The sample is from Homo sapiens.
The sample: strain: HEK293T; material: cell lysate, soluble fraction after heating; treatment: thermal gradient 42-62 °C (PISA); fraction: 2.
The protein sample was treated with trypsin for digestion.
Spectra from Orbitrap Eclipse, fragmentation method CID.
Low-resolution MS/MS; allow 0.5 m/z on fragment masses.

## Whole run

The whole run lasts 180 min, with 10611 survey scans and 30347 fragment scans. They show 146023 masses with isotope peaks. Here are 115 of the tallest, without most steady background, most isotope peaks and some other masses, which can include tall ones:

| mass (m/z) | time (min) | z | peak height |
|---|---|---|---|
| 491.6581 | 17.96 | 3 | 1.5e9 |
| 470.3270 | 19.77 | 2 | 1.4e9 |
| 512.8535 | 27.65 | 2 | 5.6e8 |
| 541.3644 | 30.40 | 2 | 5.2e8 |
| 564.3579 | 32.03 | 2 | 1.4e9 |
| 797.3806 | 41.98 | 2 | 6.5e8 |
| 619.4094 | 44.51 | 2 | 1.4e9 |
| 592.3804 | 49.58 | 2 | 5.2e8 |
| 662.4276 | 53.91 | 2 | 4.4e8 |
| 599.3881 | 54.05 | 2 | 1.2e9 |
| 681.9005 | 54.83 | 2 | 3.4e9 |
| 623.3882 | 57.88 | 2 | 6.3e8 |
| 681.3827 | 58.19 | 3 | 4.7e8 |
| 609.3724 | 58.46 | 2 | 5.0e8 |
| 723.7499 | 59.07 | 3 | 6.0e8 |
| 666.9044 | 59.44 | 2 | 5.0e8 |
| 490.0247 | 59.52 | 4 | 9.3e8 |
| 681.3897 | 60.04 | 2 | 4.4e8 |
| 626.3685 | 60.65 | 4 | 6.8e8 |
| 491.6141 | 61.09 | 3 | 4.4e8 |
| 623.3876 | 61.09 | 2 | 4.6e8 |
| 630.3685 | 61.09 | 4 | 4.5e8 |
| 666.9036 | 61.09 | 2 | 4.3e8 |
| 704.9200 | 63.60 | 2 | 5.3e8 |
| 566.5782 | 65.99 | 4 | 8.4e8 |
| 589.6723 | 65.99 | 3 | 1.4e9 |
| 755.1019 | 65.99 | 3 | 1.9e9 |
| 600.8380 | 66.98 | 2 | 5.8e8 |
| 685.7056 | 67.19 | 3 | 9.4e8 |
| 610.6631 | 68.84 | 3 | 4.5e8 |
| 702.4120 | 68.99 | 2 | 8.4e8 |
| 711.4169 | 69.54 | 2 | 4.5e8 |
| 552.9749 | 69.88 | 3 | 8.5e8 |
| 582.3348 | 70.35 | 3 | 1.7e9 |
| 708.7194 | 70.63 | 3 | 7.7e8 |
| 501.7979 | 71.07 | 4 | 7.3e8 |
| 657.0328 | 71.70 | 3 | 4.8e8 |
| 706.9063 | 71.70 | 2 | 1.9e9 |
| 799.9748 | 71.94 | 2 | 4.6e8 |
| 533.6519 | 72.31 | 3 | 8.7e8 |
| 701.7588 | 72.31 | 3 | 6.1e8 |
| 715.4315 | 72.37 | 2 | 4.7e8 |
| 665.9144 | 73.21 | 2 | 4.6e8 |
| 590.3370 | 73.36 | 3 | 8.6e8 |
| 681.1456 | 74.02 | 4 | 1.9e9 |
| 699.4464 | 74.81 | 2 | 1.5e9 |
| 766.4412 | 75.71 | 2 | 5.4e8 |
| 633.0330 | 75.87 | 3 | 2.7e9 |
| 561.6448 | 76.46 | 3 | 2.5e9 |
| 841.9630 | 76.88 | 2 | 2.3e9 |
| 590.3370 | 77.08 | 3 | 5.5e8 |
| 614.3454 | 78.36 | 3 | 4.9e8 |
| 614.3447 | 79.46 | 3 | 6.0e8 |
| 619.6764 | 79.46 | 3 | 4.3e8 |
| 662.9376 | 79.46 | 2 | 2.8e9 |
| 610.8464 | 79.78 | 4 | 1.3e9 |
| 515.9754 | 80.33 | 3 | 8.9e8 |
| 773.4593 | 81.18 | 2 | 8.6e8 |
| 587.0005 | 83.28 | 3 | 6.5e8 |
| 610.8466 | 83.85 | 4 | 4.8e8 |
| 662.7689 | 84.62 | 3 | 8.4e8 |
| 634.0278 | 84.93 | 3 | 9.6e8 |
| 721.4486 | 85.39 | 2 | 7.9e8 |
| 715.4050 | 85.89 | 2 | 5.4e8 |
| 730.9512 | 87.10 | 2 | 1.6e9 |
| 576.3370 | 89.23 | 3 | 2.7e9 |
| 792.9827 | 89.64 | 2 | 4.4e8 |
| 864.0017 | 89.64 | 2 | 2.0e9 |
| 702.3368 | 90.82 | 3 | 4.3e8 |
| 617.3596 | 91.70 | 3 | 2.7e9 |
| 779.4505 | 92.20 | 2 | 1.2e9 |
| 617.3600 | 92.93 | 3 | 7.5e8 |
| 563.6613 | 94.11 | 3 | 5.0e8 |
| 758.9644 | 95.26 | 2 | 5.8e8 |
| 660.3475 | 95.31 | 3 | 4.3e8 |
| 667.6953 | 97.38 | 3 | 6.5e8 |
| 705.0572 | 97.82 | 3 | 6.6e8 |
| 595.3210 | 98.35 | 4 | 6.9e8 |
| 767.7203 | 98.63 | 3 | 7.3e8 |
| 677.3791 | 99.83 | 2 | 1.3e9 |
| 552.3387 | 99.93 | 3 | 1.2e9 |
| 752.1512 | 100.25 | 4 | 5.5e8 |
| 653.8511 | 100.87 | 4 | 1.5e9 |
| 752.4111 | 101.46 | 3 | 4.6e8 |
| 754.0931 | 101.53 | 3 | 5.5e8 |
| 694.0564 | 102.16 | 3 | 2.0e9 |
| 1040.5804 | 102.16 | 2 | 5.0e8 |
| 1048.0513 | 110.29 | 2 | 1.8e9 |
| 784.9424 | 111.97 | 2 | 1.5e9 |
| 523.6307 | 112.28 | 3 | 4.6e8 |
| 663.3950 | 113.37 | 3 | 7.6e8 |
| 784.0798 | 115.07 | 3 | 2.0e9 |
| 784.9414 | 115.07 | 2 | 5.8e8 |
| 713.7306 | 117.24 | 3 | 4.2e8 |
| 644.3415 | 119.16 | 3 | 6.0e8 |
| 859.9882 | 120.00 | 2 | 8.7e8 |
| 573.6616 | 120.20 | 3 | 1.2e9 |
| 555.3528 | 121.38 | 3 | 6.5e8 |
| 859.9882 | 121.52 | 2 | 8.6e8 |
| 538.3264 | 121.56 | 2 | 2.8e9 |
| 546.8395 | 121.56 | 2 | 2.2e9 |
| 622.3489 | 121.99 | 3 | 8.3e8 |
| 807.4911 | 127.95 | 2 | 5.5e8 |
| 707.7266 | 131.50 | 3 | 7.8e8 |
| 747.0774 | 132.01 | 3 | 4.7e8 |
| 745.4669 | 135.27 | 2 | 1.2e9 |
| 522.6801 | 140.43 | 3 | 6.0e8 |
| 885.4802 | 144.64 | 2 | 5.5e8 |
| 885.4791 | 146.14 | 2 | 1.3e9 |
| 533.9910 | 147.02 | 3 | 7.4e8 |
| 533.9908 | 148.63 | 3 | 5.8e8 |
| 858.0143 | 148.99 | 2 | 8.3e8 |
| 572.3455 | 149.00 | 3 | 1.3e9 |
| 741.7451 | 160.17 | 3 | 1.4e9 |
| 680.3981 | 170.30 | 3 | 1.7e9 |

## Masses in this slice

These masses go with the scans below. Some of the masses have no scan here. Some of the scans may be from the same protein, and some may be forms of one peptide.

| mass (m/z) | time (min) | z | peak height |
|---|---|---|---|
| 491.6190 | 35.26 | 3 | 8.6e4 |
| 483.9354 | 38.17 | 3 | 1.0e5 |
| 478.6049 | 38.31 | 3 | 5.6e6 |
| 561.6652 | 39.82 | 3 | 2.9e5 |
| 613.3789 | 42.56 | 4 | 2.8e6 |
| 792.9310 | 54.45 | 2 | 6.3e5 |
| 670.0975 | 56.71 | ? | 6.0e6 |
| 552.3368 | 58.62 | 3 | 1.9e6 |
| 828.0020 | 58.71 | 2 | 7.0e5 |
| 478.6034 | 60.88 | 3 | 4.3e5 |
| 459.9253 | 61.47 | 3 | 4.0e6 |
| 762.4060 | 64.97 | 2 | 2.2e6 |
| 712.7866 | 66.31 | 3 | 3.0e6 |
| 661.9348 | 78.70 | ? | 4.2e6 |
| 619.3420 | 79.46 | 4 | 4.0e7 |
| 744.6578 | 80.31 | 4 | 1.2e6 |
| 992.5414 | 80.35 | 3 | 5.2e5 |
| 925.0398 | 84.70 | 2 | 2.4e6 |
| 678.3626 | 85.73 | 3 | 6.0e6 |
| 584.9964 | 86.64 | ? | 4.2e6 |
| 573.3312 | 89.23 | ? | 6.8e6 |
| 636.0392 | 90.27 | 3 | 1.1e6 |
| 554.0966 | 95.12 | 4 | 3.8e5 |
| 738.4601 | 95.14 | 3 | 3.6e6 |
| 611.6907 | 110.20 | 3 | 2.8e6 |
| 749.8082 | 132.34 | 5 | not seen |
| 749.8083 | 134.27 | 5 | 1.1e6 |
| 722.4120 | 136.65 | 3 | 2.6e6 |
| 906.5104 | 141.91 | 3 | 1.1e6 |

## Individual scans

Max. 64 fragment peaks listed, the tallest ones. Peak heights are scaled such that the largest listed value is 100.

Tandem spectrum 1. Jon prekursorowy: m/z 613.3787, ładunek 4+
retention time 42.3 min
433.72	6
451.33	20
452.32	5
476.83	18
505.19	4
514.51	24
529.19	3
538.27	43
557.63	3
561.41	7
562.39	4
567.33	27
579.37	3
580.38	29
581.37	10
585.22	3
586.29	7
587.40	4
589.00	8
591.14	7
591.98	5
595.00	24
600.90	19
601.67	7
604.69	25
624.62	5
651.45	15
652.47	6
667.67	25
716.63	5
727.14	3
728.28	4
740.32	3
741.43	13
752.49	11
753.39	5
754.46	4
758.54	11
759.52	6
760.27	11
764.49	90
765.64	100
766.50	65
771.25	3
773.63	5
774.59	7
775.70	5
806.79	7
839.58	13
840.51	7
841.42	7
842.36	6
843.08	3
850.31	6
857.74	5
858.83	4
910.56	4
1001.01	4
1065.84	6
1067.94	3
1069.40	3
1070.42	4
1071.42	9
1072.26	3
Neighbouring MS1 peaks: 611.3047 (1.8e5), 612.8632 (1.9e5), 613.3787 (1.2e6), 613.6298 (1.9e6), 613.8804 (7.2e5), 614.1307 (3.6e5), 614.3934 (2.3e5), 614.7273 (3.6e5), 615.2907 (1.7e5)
Candidate peptides:
1. (tmtpro)-K(tmtpro)K(tmtpro)EELASTAEK(tmtpro): 0.99
Peaks accounted for:
- 538.27: b6+++
- 580.38: y2
- 567.33: b7+++
- 667.67: b10+++
- 514.51: b5+++
- 451.33: y1
- 600.90: b8+++
- 651.45: y3
- 839.58: y5
- 752.49: y4
- 581.37: y2 isotope
- 840.51: y5 isotope
- 652.47: y3 isotope
- 452.32: y1 isotope
- 753.39: y4 isotope
- 910.56: y6

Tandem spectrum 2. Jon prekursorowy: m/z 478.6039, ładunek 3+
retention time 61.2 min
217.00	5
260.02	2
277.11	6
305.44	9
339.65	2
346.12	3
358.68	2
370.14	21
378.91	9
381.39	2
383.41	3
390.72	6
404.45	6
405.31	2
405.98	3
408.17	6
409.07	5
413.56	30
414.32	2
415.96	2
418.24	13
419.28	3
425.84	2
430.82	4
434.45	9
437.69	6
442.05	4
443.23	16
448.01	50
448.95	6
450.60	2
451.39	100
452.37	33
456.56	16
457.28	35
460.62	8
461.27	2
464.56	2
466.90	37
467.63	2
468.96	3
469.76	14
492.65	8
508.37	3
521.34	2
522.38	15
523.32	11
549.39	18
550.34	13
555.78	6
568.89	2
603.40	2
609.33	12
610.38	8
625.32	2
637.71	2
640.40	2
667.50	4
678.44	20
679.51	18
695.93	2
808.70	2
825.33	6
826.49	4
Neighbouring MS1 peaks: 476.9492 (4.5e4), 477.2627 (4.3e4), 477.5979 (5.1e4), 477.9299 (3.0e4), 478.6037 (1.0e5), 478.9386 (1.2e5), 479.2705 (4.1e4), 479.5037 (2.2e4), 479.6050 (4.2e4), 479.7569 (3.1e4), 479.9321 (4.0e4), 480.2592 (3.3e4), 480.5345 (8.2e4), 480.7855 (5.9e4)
Candidate peptides:
1. (tmtpro)-IMEM(ox)SAK(tmtpro): 0.99
Peaks accounted for:
- 451.39: y1
- 448.01: b5-H2O++
- 452.37: y1 isotope
- 413.56: b4++
- 678.44: b3
- 549.39: b2
- 456.56: b5++
- 443.23: y5++
- 522.38: y2
- 418.24: b1
- 609.33: y3
- 378.91: y4++
- 305.44: y3++
- 492.65: b6++
- 419.28: b1 isotope
- 521.34: a2

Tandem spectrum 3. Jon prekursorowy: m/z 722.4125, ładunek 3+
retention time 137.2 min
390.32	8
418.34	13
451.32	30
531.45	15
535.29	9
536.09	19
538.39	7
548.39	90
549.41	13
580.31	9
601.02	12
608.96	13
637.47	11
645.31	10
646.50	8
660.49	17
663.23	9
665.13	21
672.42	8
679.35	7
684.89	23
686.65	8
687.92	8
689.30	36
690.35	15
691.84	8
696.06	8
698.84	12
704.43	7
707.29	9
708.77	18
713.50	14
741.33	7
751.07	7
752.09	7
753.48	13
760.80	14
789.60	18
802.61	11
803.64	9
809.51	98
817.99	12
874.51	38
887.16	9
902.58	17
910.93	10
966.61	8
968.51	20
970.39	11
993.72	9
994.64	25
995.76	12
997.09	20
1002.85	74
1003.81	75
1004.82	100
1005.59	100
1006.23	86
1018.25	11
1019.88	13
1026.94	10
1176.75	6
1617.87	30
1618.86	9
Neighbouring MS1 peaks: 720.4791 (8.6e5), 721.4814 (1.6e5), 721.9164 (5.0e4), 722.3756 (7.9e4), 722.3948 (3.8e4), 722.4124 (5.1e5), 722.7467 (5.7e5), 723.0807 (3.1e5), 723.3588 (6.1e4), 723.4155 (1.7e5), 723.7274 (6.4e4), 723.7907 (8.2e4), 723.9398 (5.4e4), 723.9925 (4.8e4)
Candidate peptides:
1. (tmtpro)-LLEEIC(cam)NLGRDPK(tmtpro): 0.99
Peaks accounted for:
- 809.51: b11++
- 548.39: y2
- 874.51: y12++
- 689.30: y9++
- 451.32: y1
- 1617.87: b11
- 665.13: b9-H2O++
- 789.60: b4
- 660.49: b3
- 902.58: b5
- 531.45: b2
- 753.48: y10++
- 549.41: y2 isotope
- 418.34: b1
- 817.99: y11++
- 645.31: b8++
- 1618.86: b11 isotope
- 390.32: a1
- 1176.75: b7

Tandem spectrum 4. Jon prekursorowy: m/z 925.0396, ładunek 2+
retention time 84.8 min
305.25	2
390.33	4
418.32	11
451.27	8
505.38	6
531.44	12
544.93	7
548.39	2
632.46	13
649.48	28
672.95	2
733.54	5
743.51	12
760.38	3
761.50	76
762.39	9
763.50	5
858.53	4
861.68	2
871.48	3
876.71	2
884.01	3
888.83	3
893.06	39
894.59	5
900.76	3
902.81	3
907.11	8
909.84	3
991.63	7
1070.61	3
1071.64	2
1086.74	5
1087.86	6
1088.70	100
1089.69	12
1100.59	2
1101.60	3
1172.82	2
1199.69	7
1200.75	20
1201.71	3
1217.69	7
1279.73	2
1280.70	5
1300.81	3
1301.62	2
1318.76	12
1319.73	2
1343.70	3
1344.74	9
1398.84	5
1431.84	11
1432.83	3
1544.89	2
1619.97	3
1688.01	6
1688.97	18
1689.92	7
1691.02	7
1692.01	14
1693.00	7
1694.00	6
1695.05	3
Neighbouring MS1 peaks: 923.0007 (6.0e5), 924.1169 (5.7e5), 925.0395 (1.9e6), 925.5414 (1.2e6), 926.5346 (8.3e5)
Candidate peptides:
1. (tmtpro)-LLTEPPMNPTK(tmtpro): 0.99
Peaks accounted for:
- 1088.70: y7
- 761.50: b4
- 649.48: y3
- 1200.75: b8
- 632.46: b3
- 1089.69: y7 isotope
- 743.51: b4-H2O
- 1318.76: y9
- 531.44: b2
- 418.32: b1
- 1431.84: y10
- 762.39: b4 isotope
- 451.27: y1
- 1217.69: y8
- 544.93: y7++
- 991.63: y6
- 1199.69: y8-H2O
- 894.59: y5
- 763.50: y4
- 1086.74: b7
- 1398.84: b10
- 1280.70: b9-NH3
- 733.54: a4
- 858.53: b5
- 390.33: a1
- 1300.81: y9-H2O
- 1201.71: b8 isotope
- 1070.61: y7-H2O
- 1432.83: y10 isotope
- 1319.73: y9 isotope
- 1279.73: b9-H2O
- 1301.62: y9-H2O isotope

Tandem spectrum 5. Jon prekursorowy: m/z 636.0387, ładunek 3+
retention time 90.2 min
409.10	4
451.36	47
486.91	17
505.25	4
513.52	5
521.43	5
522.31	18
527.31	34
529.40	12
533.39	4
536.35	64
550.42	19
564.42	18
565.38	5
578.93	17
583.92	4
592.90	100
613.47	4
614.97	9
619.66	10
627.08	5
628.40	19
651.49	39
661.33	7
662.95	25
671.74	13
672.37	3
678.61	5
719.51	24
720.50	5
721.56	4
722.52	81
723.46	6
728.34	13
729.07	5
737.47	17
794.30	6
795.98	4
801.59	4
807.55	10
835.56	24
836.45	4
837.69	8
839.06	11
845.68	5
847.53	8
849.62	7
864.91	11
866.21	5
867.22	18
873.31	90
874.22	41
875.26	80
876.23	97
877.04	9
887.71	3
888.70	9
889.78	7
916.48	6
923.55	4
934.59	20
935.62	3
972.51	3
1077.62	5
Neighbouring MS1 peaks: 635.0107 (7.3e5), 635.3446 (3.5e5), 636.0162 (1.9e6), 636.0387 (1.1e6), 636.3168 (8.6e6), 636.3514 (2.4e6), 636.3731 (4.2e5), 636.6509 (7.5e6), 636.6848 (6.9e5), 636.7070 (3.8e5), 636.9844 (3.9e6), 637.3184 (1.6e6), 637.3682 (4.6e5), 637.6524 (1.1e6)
Candidate peptides:
1. (tmtpro)-EVQWSHLASLK(tmtpro): 0.99
Peaks accounted for:
- 592.90: b7++
- 722.52: y4
- 536.35: b6++
- 451.36: y1
- 651.49: y3
- 527.31: b6-H2O++
- 662.95: b9-H2O++
- 719.51: b10-H2O++
- 835.56: y5
- 934.59: b5
- 628.40: b8++
- 564.42: y2
- 486.91: y6++
- 847.53: b4
- 661.33: b3
- 916.48: b5-H2O
- 723.46: y4 isotope
- 565.38: y2 isotope
- 533.39: b2
- 836.45: y5 isotope
- 935.62: b5 isotope

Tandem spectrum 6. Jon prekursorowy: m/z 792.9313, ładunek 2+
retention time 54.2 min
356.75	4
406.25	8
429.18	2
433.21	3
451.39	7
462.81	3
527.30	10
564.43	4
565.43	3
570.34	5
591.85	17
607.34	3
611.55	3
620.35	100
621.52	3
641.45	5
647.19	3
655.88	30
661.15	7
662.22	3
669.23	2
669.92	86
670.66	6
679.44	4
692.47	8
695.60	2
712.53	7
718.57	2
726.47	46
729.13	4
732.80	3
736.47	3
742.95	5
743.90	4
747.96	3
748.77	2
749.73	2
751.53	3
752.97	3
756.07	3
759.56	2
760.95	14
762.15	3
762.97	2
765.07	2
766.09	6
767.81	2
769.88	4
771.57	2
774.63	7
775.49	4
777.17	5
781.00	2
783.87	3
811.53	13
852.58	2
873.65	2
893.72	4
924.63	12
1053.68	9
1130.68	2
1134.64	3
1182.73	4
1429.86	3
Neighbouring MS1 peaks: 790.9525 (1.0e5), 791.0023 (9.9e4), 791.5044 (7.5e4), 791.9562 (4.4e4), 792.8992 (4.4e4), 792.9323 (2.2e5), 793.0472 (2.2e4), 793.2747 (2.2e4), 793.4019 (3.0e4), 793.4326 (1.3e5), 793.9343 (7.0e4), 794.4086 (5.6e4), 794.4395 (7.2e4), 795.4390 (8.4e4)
Candidate peptides:
1. (tmtpro)-QHAAVLEEGVLD: 0.99
Peaks accounted for:
- 620.35: b9++
- 669.92: b10++
- 726.47: b11++
- 591.85: b8++
- 811.53: b5
- 924.63: b6
- 527.30: b7++
- 1053.68: b7
- 712.53: b4
- 641.45: b3
- 570.34: b2
- 1182.73: b8
- 1134.64: y11-H2O
- 873.65: y8

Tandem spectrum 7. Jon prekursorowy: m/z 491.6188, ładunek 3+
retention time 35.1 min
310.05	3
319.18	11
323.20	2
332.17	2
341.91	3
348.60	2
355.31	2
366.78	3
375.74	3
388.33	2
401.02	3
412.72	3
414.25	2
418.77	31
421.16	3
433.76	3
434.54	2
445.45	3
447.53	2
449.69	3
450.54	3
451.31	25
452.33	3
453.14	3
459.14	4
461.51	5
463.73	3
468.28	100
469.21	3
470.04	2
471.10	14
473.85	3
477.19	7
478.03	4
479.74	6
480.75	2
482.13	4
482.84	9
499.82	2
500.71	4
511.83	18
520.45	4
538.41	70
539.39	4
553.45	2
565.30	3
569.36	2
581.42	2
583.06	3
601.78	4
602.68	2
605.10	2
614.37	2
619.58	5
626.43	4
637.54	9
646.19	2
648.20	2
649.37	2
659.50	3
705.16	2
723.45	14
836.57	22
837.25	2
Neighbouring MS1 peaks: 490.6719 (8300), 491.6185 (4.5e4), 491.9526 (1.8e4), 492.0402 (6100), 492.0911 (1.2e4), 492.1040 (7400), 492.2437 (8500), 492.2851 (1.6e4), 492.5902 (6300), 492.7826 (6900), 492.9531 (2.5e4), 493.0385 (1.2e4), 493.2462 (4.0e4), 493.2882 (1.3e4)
Candidate peptides:
1. (tmtpro)-SDSELVSK(tmtpro): 0.70
Peaks accounted for:
- 468.28: b6++
- 538.41: y2
- 418.77: b5++
- 451.31: y1
- 836.57: b5
- 511.83: b7++
- 723.45: b4
- 319.18: y3++
- 637.54: y3
- 520.45: y2-H2O
- 539.39: y2 isotope
- 452.33: y1 isotope

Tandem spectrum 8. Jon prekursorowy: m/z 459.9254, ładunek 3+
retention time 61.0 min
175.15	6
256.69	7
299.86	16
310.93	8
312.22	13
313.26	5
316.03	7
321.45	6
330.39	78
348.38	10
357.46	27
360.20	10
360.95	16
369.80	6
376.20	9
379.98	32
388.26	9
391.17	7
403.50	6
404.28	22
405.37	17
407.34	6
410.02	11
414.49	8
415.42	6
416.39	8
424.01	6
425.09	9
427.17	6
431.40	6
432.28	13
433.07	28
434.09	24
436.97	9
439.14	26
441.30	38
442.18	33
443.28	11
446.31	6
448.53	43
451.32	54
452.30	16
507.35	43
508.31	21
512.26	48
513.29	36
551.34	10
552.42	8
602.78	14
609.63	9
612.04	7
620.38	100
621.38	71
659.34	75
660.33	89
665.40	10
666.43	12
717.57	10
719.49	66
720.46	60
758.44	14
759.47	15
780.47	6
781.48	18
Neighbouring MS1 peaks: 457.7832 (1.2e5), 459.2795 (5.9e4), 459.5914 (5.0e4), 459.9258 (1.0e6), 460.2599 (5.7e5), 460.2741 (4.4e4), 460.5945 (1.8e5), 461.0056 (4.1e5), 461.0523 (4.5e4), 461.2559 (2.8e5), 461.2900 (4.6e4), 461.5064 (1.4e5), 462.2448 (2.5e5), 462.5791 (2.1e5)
Candidate peptides:
1. (tmtpro)-AMLVFAEHR: 0.99
Peaks accounted for:
- 620.38: b3
- 330.39: y5++
- 659.34: y5
- 719.49: b4
- 512.26: y4
- 507.35: b2
- 441.30: y3
- 379.98: y6++
- 758.44: y6
- 312.22: y2
- 360.20: b4++
- 348.38: a1
- 376.20: b1
- 256.69: y4++
- 175.15: y1

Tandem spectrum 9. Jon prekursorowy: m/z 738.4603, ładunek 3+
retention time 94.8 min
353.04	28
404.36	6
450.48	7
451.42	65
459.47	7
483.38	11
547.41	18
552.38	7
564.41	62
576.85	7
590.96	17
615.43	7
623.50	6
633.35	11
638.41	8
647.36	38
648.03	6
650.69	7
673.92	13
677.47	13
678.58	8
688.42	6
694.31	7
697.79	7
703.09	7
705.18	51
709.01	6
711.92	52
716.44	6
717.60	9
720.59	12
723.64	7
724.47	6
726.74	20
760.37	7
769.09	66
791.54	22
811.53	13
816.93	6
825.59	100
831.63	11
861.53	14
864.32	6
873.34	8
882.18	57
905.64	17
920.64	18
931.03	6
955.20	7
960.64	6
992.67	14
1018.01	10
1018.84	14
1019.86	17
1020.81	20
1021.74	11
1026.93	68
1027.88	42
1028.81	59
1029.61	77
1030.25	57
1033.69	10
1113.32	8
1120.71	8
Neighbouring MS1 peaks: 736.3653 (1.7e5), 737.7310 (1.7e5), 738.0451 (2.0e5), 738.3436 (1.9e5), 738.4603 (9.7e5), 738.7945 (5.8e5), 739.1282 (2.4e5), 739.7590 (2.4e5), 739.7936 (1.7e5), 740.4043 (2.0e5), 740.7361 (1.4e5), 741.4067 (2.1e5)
Candidate peptides:
1. (tmtpro)-VK(tmtpro)EQSLENLIK(tmtpro): 0.99
Peaks accounted for:
- 825.59: b9++
- 769.09: b8++
- 451.42: y1
- 564.41: y2
- 882.18: b10++
- 711.92: b7++
- 647.36: b6++
- 791.54: y4
- 547.41: b4++ or y2-NH3
- 920.64: y5
- 590.96: b5++
- 905.64: y10++
- 677.47: y3
- 483.38: b3++
- 1033.69: y6
- 873.34: b10-H2O++
- 1120.71: y7
- 638.41: b6-H2O++
- 703.09: b7-H2O++
- 404.36: b1

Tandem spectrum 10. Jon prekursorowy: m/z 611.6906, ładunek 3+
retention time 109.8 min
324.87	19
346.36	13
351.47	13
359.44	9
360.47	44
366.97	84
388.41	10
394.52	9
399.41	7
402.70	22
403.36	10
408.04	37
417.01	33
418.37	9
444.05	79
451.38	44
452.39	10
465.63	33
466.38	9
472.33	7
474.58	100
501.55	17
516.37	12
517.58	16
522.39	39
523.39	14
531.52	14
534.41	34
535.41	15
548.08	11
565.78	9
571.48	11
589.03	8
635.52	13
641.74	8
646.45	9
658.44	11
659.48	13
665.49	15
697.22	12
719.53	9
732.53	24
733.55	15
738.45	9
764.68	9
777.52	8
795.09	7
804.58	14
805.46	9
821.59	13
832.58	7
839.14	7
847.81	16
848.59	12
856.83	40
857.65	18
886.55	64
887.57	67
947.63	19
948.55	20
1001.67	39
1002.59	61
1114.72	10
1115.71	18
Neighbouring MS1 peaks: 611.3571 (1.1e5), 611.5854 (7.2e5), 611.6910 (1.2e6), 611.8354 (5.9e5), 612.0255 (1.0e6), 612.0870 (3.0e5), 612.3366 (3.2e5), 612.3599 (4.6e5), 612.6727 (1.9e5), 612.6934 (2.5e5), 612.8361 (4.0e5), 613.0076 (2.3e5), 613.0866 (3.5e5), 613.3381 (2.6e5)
Candidate peptides:
1. TK(tmtpro)NALDPMSVLLAR: 0.99
Peaks accounted for:
- 474.58: b6++
- 444.05: y8++
- 886.55: y8
- 360.47: b4++
- 1001.67: y9
- 534.41: b2
- 417.01: b5++
- 947.63: b6
- 324.87: b3++
- 501.55: y9++
- 535.41: b2 isotope
- 804.58: a5
- 516.37: b2-H2O
- 658.44: y6
- 571.48: y5
- 1114.72: y10
- 359.44: y3
- 719.53: b4
- 832.58: b5
- 472.33: y4

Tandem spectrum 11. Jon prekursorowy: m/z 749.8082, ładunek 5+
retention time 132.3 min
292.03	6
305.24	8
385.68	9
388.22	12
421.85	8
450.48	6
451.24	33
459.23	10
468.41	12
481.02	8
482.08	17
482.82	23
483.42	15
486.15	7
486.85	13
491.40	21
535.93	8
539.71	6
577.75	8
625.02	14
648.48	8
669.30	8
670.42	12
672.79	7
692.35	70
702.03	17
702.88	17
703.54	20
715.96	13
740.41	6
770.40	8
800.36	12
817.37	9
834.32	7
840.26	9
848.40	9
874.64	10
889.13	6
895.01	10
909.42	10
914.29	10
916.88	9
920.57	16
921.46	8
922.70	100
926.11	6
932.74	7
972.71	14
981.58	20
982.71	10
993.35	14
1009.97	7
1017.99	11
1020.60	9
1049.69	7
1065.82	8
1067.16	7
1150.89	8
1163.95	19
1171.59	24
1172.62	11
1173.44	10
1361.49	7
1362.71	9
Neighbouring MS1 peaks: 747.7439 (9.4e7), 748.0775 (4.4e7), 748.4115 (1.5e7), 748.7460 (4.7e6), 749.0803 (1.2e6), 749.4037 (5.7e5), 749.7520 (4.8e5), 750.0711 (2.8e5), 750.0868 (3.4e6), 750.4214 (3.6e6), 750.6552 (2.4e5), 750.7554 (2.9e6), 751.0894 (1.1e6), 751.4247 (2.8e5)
Candidate peptides:
1. (tmtpro)-IETWHK(tmtpro)PDLGTLENVHGLDPNTW(diox)K(tmtpro): 0.90
Peaks accounted for:
- 451.24: y1
- 1171.59: y18++ or b15++
- 491.40: y5++
- 981.58: y5
- 982.71: y5 isotope
- 385.68: y3++
- 770.40: y3
- 648.48: b3
- 669.30: y2
- 1067.16: y22+++
- 834.32: b4

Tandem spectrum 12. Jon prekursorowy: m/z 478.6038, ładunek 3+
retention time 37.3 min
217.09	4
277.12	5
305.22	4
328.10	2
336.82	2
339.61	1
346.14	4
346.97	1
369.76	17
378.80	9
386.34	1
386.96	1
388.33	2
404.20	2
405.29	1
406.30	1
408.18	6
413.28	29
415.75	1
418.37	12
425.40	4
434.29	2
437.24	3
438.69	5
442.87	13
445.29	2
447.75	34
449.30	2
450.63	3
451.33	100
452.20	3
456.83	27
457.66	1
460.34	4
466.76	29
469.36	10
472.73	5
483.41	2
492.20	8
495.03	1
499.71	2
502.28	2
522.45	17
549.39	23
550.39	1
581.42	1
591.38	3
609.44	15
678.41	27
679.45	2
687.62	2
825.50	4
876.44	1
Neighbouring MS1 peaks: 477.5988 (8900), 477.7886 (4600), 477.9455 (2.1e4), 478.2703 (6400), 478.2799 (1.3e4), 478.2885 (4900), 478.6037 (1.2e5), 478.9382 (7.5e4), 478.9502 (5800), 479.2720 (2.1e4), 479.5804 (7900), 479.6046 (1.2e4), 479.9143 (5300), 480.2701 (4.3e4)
The same precursor as scan 2, but 24 min earlier. Shared peaks include that scan's b4++, b5++, b6++, y1, y2, y3, y3++ and y4++.
Candidate peptides:
1. (tmtpro)-IMEM(ox)SAK(tmtpro): 0.99
Peaks accounted for:
- 451.33: y1
- 447.75: b5-H2O++
- 413.28: b4++
- 678.41: b3
- 456.83: b5++
- 549.39: b2
- 522.45: y2
- 369.76: y4-H2O++
- 609.44: y3
- 418.37: b1
- 378.80: y4++
- 492.20: b6++
- 472.73: p-H2O+++
- 825.50: b4
- 305.22: y3++
- 591.38: y3-H2O
- 452.20: y1 isotope
- 404.20: b4-H2O++
- 679.45: b3 isotope
- 550.39: b2 isotope

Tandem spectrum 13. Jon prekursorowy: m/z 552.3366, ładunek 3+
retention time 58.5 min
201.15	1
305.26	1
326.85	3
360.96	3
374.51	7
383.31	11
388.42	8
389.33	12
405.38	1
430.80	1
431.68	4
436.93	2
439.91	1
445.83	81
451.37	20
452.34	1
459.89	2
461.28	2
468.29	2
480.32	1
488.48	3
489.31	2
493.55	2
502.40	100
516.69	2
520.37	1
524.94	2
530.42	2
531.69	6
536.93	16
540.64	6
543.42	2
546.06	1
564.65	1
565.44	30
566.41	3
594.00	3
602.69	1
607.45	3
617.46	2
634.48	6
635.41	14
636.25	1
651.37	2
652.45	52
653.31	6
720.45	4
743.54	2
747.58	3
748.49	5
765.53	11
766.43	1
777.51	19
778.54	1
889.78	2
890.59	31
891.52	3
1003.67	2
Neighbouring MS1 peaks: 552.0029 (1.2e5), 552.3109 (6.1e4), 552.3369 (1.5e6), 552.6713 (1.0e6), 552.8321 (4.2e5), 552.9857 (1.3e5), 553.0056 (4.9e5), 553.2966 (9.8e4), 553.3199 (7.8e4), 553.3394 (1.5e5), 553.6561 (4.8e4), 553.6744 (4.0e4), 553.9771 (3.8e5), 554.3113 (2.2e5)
Candidate peptides:
1. (tmtpro)-SSQLGIISNK(tmtpro): 0.99
Peaks accounted for:
- 502.40: b7++
- 445.83: b6++
- 652.45: y3
- 890.59: b6
- 565.44: y2
- 451.37: y1
- 777.51: b5
- 536.93: b8-H2O++
- 635.41: y3-NH3
- 389.33: b5++
- 765.53: y4
- 383.31: y4++
- 634.48: y3-H2O
- 653.31: y3 isotope
- 748.49: y4-NH3
- 720.45: b4
- 594.00: b9-H2O++
- 326.85: y3++
- 891.52: b6 isotope
- 747.58: y4-H2O
- 607.45: b3
- 566.41: y2 isotope
- 493.55: b7-H2O++
- 461.28: b2-H2O
- 436.93: b6-H2O++
- 1003.67: b7
- 636.25: y3-NH3 isotope
- 778.54: b5 isotope
- 452.34: y1 isotope
- 766.43: y4 isotope

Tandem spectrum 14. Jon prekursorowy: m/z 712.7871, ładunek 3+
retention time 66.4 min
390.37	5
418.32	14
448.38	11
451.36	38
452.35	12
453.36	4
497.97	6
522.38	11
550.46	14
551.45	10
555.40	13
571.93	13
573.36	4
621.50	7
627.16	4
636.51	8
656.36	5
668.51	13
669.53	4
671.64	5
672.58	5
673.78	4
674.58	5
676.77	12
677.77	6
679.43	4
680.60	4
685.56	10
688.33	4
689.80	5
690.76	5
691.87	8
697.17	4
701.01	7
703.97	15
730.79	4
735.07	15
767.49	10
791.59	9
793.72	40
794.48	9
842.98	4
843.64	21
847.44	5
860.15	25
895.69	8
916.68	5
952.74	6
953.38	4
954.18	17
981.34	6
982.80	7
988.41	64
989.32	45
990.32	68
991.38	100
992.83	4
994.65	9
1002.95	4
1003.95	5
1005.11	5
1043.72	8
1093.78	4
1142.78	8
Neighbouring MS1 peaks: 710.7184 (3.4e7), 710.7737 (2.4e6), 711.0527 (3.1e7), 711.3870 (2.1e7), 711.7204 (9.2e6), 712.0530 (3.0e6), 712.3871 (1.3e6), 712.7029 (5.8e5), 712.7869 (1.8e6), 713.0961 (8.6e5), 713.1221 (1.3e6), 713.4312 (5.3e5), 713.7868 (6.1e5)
Candidate peptides:
1. (tmtpro)-LHIVQVVC(cam)K(tmtpro)K(tmtpro): 0.99
Peaks accounted for:
- 451.36: y1
- 860.15: y9++
- 843.64: b9++
- 735.07: y7++
- 418.32: b1
- 668.51: b3
- 555.40: b2
- 571.93: y4++
- 452.35: y1 isotope
- 448.38: b5++
- 522.38: y3++
- 685.56: y6++
- 767.49: b4
- 791.59: y8++
- 994.65: b6
- 1142.78: y4
- 895.69: b5
- 1043.72: y3
- 621.50: y5++
- 497.97: b6++
- 390.37: a1
- 1093.78: b7
- 669.53: b3 isotope

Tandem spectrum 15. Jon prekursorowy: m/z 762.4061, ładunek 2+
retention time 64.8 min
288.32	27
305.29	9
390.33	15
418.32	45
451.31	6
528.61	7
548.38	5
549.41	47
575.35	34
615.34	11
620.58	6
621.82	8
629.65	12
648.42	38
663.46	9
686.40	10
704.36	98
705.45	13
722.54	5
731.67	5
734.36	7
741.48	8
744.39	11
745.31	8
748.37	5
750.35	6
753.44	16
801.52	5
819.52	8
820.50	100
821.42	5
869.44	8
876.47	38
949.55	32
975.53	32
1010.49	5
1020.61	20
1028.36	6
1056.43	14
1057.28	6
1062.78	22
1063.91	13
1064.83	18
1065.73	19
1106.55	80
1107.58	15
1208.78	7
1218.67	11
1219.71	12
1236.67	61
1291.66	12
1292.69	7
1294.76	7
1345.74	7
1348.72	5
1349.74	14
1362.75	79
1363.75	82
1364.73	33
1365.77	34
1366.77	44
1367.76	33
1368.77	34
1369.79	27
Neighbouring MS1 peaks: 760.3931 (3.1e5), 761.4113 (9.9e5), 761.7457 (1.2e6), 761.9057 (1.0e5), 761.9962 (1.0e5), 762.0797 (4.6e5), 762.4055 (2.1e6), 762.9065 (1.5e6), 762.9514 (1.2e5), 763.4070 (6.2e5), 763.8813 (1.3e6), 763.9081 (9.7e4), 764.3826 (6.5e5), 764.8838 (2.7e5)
Candidate peptides:
1. (tmtpro)-LMVGDEASELR: 0.99
Peaks accounted for:
- 820.50: b5
- 704.36: y6
- 1106.55: y10
- 1236.67: b9
- 549.41: b2
- 418.32: b1
- 876.47: y8
- 648.42: b3
- 575.35: y5
- 975.53: y9
- 949.55: b6
- 288.32: y2 or y5++
- 1020.61: b7
- 753.44: p-H2O++
- 390.33: a1
- 1349.74: b10
- 705.45: b4
- 1218.67: b9-H2O
- 686.40: y6-H2O
- 819.52: y7
- 620.58: a3
- 801.52: y7-H2O
- 821.42: b5 isotope

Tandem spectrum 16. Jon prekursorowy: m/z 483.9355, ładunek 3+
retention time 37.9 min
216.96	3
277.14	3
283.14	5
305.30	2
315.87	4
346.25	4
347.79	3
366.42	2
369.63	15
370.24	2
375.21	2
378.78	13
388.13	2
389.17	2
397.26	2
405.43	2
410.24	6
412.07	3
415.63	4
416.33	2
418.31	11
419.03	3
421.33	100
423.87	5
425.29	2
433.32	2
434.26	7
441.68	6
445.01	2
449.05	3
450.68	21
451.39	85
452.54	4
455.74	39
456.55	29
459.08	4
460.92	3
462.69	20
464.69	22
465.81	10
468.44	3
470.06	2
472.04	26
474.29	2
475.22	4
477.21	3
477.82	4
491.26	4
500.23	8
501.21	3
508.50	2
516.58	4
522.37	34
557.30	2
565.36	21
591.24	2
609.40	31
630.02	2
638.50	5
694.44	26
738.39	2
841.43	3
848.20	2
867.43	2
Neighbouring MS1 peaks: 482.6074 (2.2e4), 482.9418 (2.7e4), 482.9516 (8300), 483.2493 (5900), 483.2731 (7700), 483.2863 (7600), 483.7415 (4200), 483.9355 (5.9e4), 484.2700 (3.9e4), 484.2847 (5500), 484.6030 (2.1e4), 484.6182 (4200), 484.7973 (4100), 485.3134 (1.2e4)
Against scan 2, the neutral mass is about 15.99 Da heavier. The peaks in common include that scan's b1, y1, y2, y3 and y4++. Shifted by that mass, divided by the ion's charge: that scan's b2 to 565.36, b3 to 694.44, b4++ to 421.33, b5++ to 464.69, b6++ to 500.23.
Candidate peptides:
1. (tmtpro)-IM(ox)EM(ox)SAK(tmtpro): 0.99
Peaks accounted for:
- 421.33: b4++
- 451.39: y1
- 455.74: b5-H2O++
- 522.37: y2
- 609.40: y3
- 694.44: b3
- 464.69: b5++
- 565.36: b2
- 369.63: y4-H2O++
- 378.78: y4++
- 418.31: b1
- 500.23: b6++
- 452.54: y1 isotope
- 841.43: b4
- 867.43: y5-H2O
- 738.39: y4-H2O

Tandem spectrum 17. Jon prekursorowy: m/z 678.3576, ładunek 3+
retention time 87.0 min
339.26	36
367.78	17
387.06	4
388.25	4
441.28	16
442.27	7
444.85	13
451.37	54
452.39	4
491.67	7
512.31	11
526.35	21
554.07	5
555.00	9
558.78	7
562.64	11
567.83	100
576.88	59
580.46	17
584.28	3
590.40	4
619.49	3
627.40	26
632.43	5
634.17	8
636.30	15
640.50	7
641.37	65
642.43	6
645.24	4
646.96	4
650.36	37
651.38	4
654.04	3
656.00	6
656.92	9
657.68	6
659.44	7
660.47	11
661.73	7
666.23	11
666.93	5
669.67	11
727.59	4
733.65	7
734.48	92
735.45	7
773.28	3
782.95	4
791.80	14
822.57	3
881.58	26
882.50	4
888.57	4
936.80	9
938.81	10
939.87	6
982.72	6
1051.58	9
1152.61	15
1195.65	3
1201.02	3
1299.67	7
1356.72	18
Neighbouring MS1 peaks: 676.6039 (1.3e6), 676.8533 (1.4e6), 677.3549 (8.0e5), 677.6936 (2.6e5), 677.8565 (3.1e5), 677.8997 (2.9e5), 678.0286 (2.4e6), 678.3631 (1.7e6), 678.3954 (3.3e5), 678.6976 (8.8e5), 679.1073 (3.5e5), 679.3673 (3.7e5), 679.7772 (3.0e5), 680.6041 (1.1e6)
Candidate peptides:
1. (tmtpro)-HLW(diox)DYTFGPEK(tmtpro): 0.90
Peaks accounted for:
- 567.83: b6-H2O++
- 734.48: y4
- 641.37: b7-H2O++
- 576.88: b6++
- 451.37: y1
- 650.36: b7++
- 339.26: y3++
- 881.58: y5
- 526.35: b5++
- 1356.72: b8
- 367.78: y4++
- 580.46: y2
- 441.28: y5++
- 1152.61: b6
- 791.80: b10++
- 444.85: b4++
- 660.47: y3-NH3
- 1051.58: b5
- 659.44: y3-H2O
- 1299.67: b7
- 735.45: y4 isotope
- 982.72: y6
- 888.57: b4
- 782.95: b10-H2O++
- 882.50: y5 isotope
- 452.39: y1 isotope
- 727.59: b9++

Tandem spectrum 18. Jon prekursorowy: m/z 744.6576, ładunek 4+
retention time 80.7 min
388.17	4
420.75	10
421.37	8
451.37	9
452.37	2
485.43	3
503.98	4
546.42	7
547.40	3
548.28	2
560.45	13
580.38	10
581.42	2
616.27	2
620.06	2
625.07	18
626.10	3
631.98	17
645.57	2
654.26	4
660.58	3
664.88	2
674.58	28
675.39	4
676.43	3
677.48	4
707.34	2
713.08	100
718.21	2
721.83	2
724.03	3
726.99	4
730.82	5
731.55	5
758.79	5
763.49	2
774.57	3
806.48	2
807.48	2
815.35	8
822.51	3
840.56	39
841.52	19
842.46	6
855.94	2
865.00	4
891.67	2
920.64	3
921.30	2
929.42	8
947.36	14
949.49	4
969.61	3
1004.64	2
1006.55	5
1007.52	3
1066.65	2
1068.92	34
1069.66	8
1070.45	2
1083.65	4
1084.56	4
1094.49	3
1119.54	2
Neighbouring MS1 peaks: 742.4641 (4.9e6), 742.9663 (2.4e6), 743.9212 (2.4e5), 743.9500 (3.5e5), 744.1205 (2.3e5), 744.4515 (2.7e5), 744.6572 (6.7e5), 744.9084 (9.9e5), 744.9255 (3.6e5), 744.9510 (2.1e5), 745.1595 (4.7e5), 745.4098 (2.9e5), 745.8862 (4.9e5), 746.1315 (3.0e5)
Candidate peptides:
1. (tmtpro)-NETGGGEGIEVLK(tmtpro)NEPYEK(tmtpro): 0.99
Peaks accounted for:
- 840.56: y4
- 1068.92: b15++
- 674.58: b11++
- 841.52: y4 isotope
- 625.07: b10++
- 947.36: b13++
- 560.45: b9++
- 420.75: y4++
- 580.38: y2
- 451.37: y1
- 929.42: y10++
- 815.35: y8++
- 1006.55: b8
- 1083.65: y6
- 949.49: b7
- 1007.52: b8 isotope
- 822.51: y4-H2O
- 969.61: y5
- 452.37: y1 isotope
- 763.49: b5
- 581.42: y2 isotope
- 1119.54: b9

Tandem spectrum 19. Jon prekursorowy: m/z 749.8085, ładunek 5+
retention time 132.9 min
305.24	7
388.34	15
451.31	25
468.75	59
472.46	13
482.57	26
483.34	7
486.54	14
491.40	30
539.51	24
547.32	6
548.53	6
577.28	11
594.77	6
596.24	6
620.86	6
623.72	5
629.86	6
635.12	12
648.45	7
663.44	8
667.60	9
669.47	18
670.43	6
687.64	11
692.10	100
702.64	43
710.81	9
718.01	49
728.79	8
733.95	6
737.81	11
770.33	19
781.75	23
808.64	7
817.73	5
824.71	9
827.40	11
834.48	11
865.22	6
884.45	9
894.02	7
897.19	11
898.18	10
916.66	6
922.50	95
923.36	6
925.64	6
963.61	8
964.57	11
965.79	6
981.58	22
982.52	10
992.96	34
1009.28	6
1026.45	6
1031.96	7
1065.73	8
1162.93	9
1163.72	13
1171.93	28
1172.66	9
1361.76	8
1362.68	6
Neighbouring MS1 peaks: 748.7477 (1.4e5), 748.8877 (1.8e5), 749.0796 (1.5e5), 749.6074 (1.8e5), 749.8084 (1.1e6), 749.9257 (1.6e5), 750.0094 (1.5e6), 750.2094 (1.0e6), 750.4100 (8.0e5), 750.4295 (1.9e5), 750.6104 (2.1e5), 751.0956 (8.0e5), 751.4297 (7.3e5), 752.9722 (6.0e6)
The same precursor as scan 11. The peaks in common include that scan's b3, b4, y1, y2, y3, y5 and y5++.
Candidate peptides:
1. (tmtpro)-IETWHK(tmtpro)PDLGTLENVHGLDPNTW(diox)K(tmtpro): 0.90
Peaks accounted for:
- 922.50: b19+++
- 702.64: b6++ or y9++
- 992.96: b21+++
- 491.40: y5++
- 1171.93: b15++ or y18++
- 451.31: y1
- 781.75: y18+++ or b15+++
- 981.58: y5
- 770.33: y3
- 669.47: y2
- 486.54: b5++
- 827.40: b16+++
- 834.48: b4
- 964.57: y5-NH3
- 982.52: y5 isotope
- 710.81: y16+++ or b13+++
- 884.45: y4
- 963.61: y5-H2O
- 648.45: b3
- 808.64: b8++
- 1009.28: y15++
- 670.43: y2 isotope
- 547.32: b2

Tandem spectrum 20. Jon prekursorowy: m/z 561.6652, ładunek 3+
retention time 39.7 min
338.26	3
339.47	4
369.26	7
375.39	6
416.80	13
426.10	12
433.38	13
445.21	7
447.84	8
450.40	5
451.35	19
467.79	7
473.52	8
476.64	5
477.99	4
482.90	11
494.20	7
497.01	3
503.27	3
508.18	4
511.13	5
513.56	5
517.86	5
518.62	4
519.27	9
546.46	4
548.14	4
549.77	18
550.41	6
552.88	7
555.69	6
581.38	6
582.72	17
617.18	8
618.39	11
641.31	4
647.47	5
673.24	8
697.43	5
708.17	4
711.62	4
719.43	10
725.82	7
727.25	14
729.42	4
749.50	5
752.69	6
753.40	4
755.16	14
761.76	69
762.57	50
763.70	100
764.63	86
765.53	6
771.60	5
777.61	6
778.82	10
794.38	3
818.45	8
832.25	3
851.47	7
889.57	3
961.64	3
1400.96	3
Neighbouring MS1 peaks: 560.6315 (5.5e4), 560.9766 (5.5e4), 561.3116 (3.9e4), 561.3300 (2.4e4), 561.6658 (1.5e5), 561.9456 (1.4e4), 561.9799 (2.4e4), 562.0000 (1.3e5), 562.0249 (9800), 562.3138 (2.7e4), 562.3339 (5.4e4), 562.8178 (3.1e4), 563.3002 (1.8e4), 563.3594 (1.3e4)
Candidate peptides:
1. (tmtpro)-K(tmtpro)QVAEAWSR: 0.90
Peaks accounted for:
- 582.72: b5++
- 755.16: b8++
- 433.38: b2++
- 482.90: b3++
- 618.39: b6++
- 719.43: y6
- 519.27: y4
- 818.45: y7
- 473.52: y8++
- 369.26: b1++
- 711.62: b7++

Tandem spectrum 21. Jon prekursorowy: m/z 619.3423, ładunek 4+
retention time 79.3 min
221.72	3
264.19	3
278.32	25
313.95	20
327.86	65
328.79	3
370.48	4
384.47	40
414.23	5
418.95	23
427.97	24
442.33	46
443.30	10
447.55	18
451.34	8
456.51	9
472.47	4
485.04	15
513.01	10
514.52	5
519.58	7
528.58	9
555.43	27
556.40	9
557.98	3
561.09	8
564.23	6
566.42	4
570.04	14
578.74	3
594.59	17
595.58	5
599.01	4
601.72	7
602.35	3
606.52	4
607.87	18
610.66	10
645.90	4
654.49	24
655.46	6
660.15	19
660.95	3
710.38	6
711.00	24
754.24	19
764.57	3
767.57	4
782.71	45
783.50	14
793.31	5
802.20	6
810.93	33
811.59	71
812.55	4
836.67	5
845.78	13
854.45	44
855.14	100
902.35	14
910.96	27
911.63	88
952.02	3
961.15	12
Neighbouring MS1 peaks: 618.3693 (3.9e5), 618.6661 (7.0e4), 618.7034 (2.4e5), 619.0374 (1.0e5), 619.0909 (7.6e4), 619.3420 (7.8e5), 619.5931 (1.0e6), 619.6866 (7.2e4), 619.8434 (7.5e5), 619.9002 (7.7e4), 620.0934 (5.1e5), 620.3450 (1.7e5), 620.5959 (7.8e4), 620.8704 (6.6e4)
Candidate peptides:
1. (tmtpro)-HIVLSGGSTMYPGLPSRLER: 0.99
Peaks accounted for:
- 911.63: b6
- 327.86: b3++
- 442.33: b1
- 782.71: y14++
- 854.45: y16++
- 384.47: b4++
- 810.93: y15++
- 555.43: b2
- 910.96: y17++
- 278.32: b2++
- 654.49: b3
- 427.97: b5++
- 660.15: y11++
- 754.24: y13++
- 607.87: y17+++
- 594.59: y10++
- 485.04: b7++
- 570.04: y16+++ or b9-H2O++
- 513.01: y9++
- 443.30: b1 isotope
- 456.51: b6++
- 528.58: b8++
- 655.46: b3 isotope
- 710.38: y12++
- 414.23: a1
- 836.67: b5-H2O
- 767.57: b4
- 221.72: b1++

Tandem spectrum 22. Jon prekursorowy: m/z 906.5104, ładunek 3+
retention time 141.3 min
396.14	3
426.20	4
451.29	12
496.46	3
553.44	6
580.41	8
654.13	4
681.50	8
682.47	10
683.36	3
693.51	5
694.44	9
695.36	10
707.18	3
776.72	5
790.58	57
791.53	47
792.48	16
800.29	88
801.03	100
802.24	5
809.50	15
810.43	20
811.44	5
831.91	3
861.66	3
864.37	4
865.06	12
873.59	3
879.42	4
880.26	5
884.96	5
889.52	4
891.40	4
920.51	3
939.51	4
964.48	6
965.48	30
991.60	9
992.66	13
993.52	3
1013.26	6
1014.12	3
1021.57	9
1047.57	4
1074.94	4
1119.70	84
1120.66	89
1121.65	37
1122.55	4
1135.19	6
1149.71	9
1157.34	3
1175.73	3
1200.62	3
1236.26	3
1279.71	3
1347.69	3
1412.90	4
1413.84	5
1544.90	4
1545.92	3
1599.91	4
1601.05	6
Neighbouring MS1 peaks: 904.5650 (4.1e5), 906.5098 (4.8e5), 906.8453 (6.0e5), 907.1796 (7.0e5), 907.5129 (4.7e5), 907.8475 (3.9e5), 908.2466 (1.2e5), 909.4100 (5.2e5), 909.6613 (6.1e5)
Candidate peptides:
1. (tmtpro)-LFEPSLQPPVMQQQPLEK(tmtpro): 0.99
Peaks accounted for:
- 800.29: y11++
- 1119.70: b7
- 790.58: y4
- 451.29: y1
- 991.60: b6
- 694.44: b3
- 580.41: y2
- 693.51: y3
- 1412.90: b10
- 920.51: y13++
- 707.18: b10++

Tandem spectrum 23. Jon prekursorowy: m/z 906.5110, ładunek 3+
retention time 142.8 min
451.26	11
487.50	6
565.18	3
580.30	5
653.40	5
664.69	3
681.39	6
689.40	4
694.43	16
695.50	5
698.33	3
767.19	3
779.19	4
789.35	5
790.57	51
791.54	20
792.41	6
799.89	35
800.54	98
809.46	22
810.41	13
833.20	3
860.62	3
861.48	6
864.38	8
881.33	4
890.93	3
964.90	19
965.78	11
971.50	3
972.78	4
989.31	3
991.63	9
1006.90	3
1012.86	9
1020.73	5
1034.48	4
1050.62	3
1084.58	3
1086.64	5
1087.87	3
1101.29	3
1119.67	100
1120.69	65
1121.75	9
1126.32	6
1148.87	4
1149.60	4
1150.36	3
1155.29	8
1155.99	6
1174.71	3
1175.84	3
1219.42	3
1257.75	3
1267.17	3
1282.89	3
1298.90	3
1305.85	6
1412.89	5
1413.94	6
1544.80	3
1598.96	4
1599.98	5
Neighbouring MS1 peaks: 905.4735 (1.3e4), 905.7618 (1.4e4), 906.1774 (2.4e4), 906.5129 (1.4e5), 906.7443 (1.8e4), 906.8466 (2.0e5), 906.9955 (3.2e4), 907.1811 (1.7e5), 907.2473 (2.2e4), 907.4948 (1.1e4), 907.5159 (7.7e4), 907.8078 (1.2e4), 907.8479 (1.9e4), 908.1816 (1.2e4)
Same precursor as scan 22, but 2 min later. The peaks in common include scan 22's b3, b6, b7, b10, y1, y4 and y11++.
Candidate peptides:
1. (tmtpro)-LFEPSLQPPVMQQQPLEK(tmtpro): 0.99
Peaks accounted for:
- 1119.67: b7
- 1120.69: b7 isotope
- 790.57: y4
- 799.89: y11++
- 964.90: b14++
- 694.43: b3
- 451.26: y1
- 1012.86: y15++
- 991.63: b6
- 1305.85: y8
- 653.40: y8++
- 1412.89: b10
- 695.50: b3 isotope
- 1599.98: y11 isotope
- 1598.96: y11
- 1174.71: y7
- 860.62: b5-H2O
- 1175.84: y7 isotope

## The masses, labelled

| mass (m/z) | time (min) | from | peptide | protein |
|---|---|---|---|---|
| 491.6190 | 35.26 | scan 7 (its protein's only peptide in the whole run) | (tmtpro)-SDSELVSK(tmtpro) (uncertain) | LPIN1, if the peptide is right (rests on one peptide) |
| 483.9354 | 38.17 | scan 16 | (tmtpro)-IM(ox)EM(ox)SAK(tmtpro) | ALDH9A1 |
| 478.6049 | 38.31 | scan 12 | (tmtpro)-IMEM(ox)SAK(tmtpro) | ALDH9A1 |
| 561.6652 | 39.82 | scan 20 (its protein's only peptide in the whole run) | (tmtpro)-K(tmtpro)QVAEAWSR | OGFOD1 (rests on one peptide) |
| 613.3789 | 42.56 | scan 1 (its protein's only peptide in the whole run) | (tmtpro)-K(tmtpro)K(tmtpro)EELASTAEK(tmtpro) | DNAJC12 (rests on one peptide) |
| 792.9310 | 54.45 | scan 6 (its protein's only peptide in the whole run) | (tmtpro)-QHAAVLEEGVLD | PAPSS2 (rests on one peptide) |
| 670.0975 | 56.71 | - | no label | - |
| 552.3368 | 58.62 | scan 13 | (tmtpro)-SSQLGIISNK(tmtpro) | SMG7 |
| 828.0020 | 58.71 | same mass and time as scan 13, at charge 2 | (tmtpro)-SSQLGIISNK(tmtpro) | SMG7 |
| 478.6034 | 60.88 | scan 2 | (tmtpro)-IMEM(ox)SAK(tmtpro) | ALDH9A1 |
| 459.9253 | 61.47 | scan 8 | (tmtpro)-AMLVFAEHR | PRCP |
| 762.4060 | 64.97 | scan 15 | (tmtpro)-LMVGDEASELR | ACTR2 |
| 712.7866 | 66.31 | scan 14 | (tmtpro)-LHIVQVVC(cam)K(tmtpro)K(tmtpro) | CLIC1 |
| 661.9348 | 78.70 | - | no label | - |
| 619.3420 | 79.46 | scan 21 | (tmtpro)-HIVLSGGSTMYPGLPSRLER | ACTR2 |
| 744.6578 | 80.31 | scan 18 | (tmtpro)-NETGGGEGIEVLK(tmtpro)NEPYEK(tmtpro) | PITPNB |
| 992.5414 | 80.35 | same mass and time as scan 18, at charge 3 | (tmtpro)-NETGGGEGIEVLK(tmtpro)NEPYEK(tmtpro) | PITPNB |
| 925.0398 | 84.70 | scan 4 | (tmtpro)-LLTEPPMNPTK(tmtpro) | ACTR2 |
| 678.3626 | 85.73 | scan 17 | (tmtpro)-HLW(diox)DYTFGPEK(tmtpro) | ACTR2 |
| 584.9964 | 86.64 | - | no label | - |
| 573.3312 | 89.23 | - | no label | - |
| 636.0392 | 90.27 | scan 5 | (tmtpro)-EVQWSHLASLK(tmtpro) | MAP4K4 |
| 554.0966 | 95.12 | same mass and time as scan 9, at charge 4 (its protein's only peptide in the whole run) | (tmtpro)-VK(tmtpro)EQSLENLIK(tmtpro) | DPH5 (rests on one peptide) |
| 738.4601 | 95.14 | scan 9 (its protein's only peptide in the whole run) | (tmtpro)-VK(tmtpro)EQSLENLIK(tmtpro) | DPH5 (rests on one peptide) |
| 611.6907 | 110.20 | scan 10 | TK(tmtpro)NALDPMSVLLAR | PRCP |
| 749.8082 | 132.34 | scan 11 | (tmtpro)-IETWHK(tmtpro)PDLGTLENVHGLDPNTW(diox)K(tmtpro) | PITPNB |
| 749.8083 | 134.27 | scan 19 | (tmtpro)-IETWHK(tmtpro)PDLGTLENVHGLDPNTW(diox)K(tmtpro) | PITPNB |
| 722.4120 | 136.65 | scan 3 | (tmtpro)-LLEEIC(cam)NLGRDPK(tmtpro) | HUWE1 |
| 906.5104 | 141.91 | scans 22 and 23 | (tmtpro)-LFEPSLQPPVMQQQPLEK(tmtpro) | SMG7 |

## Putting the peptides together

- Scans 4, 15, 17 and 21: 4 peptides of Actin-related protein 2 (ACTR2, P61160). These scans cover residues 55-65, 87-97, 108-118 and 300-319 of its 394 residues.
- Scans 8 and 10: 2 peptides of Lysosomal Pro-X carboxypeptidase (PRCP, P42785). These scans cover residues 115-123 and 461-474 of its 496 residues.
- Scans 11, 18 and 19: 2 peptides of Phosphatidylinositol transfer protein beta isoform (PITPNB, P48739). These scans cover residues 32-50 and 111-134 of its 271 residues.
- Scans 13, 22 and 23: 2 peptides of Nonsense-mediated mRNA decay factor SMG7 (SMG7, Q92540). These scans cover residues 123-132 and 830-847 of its 1137 residues.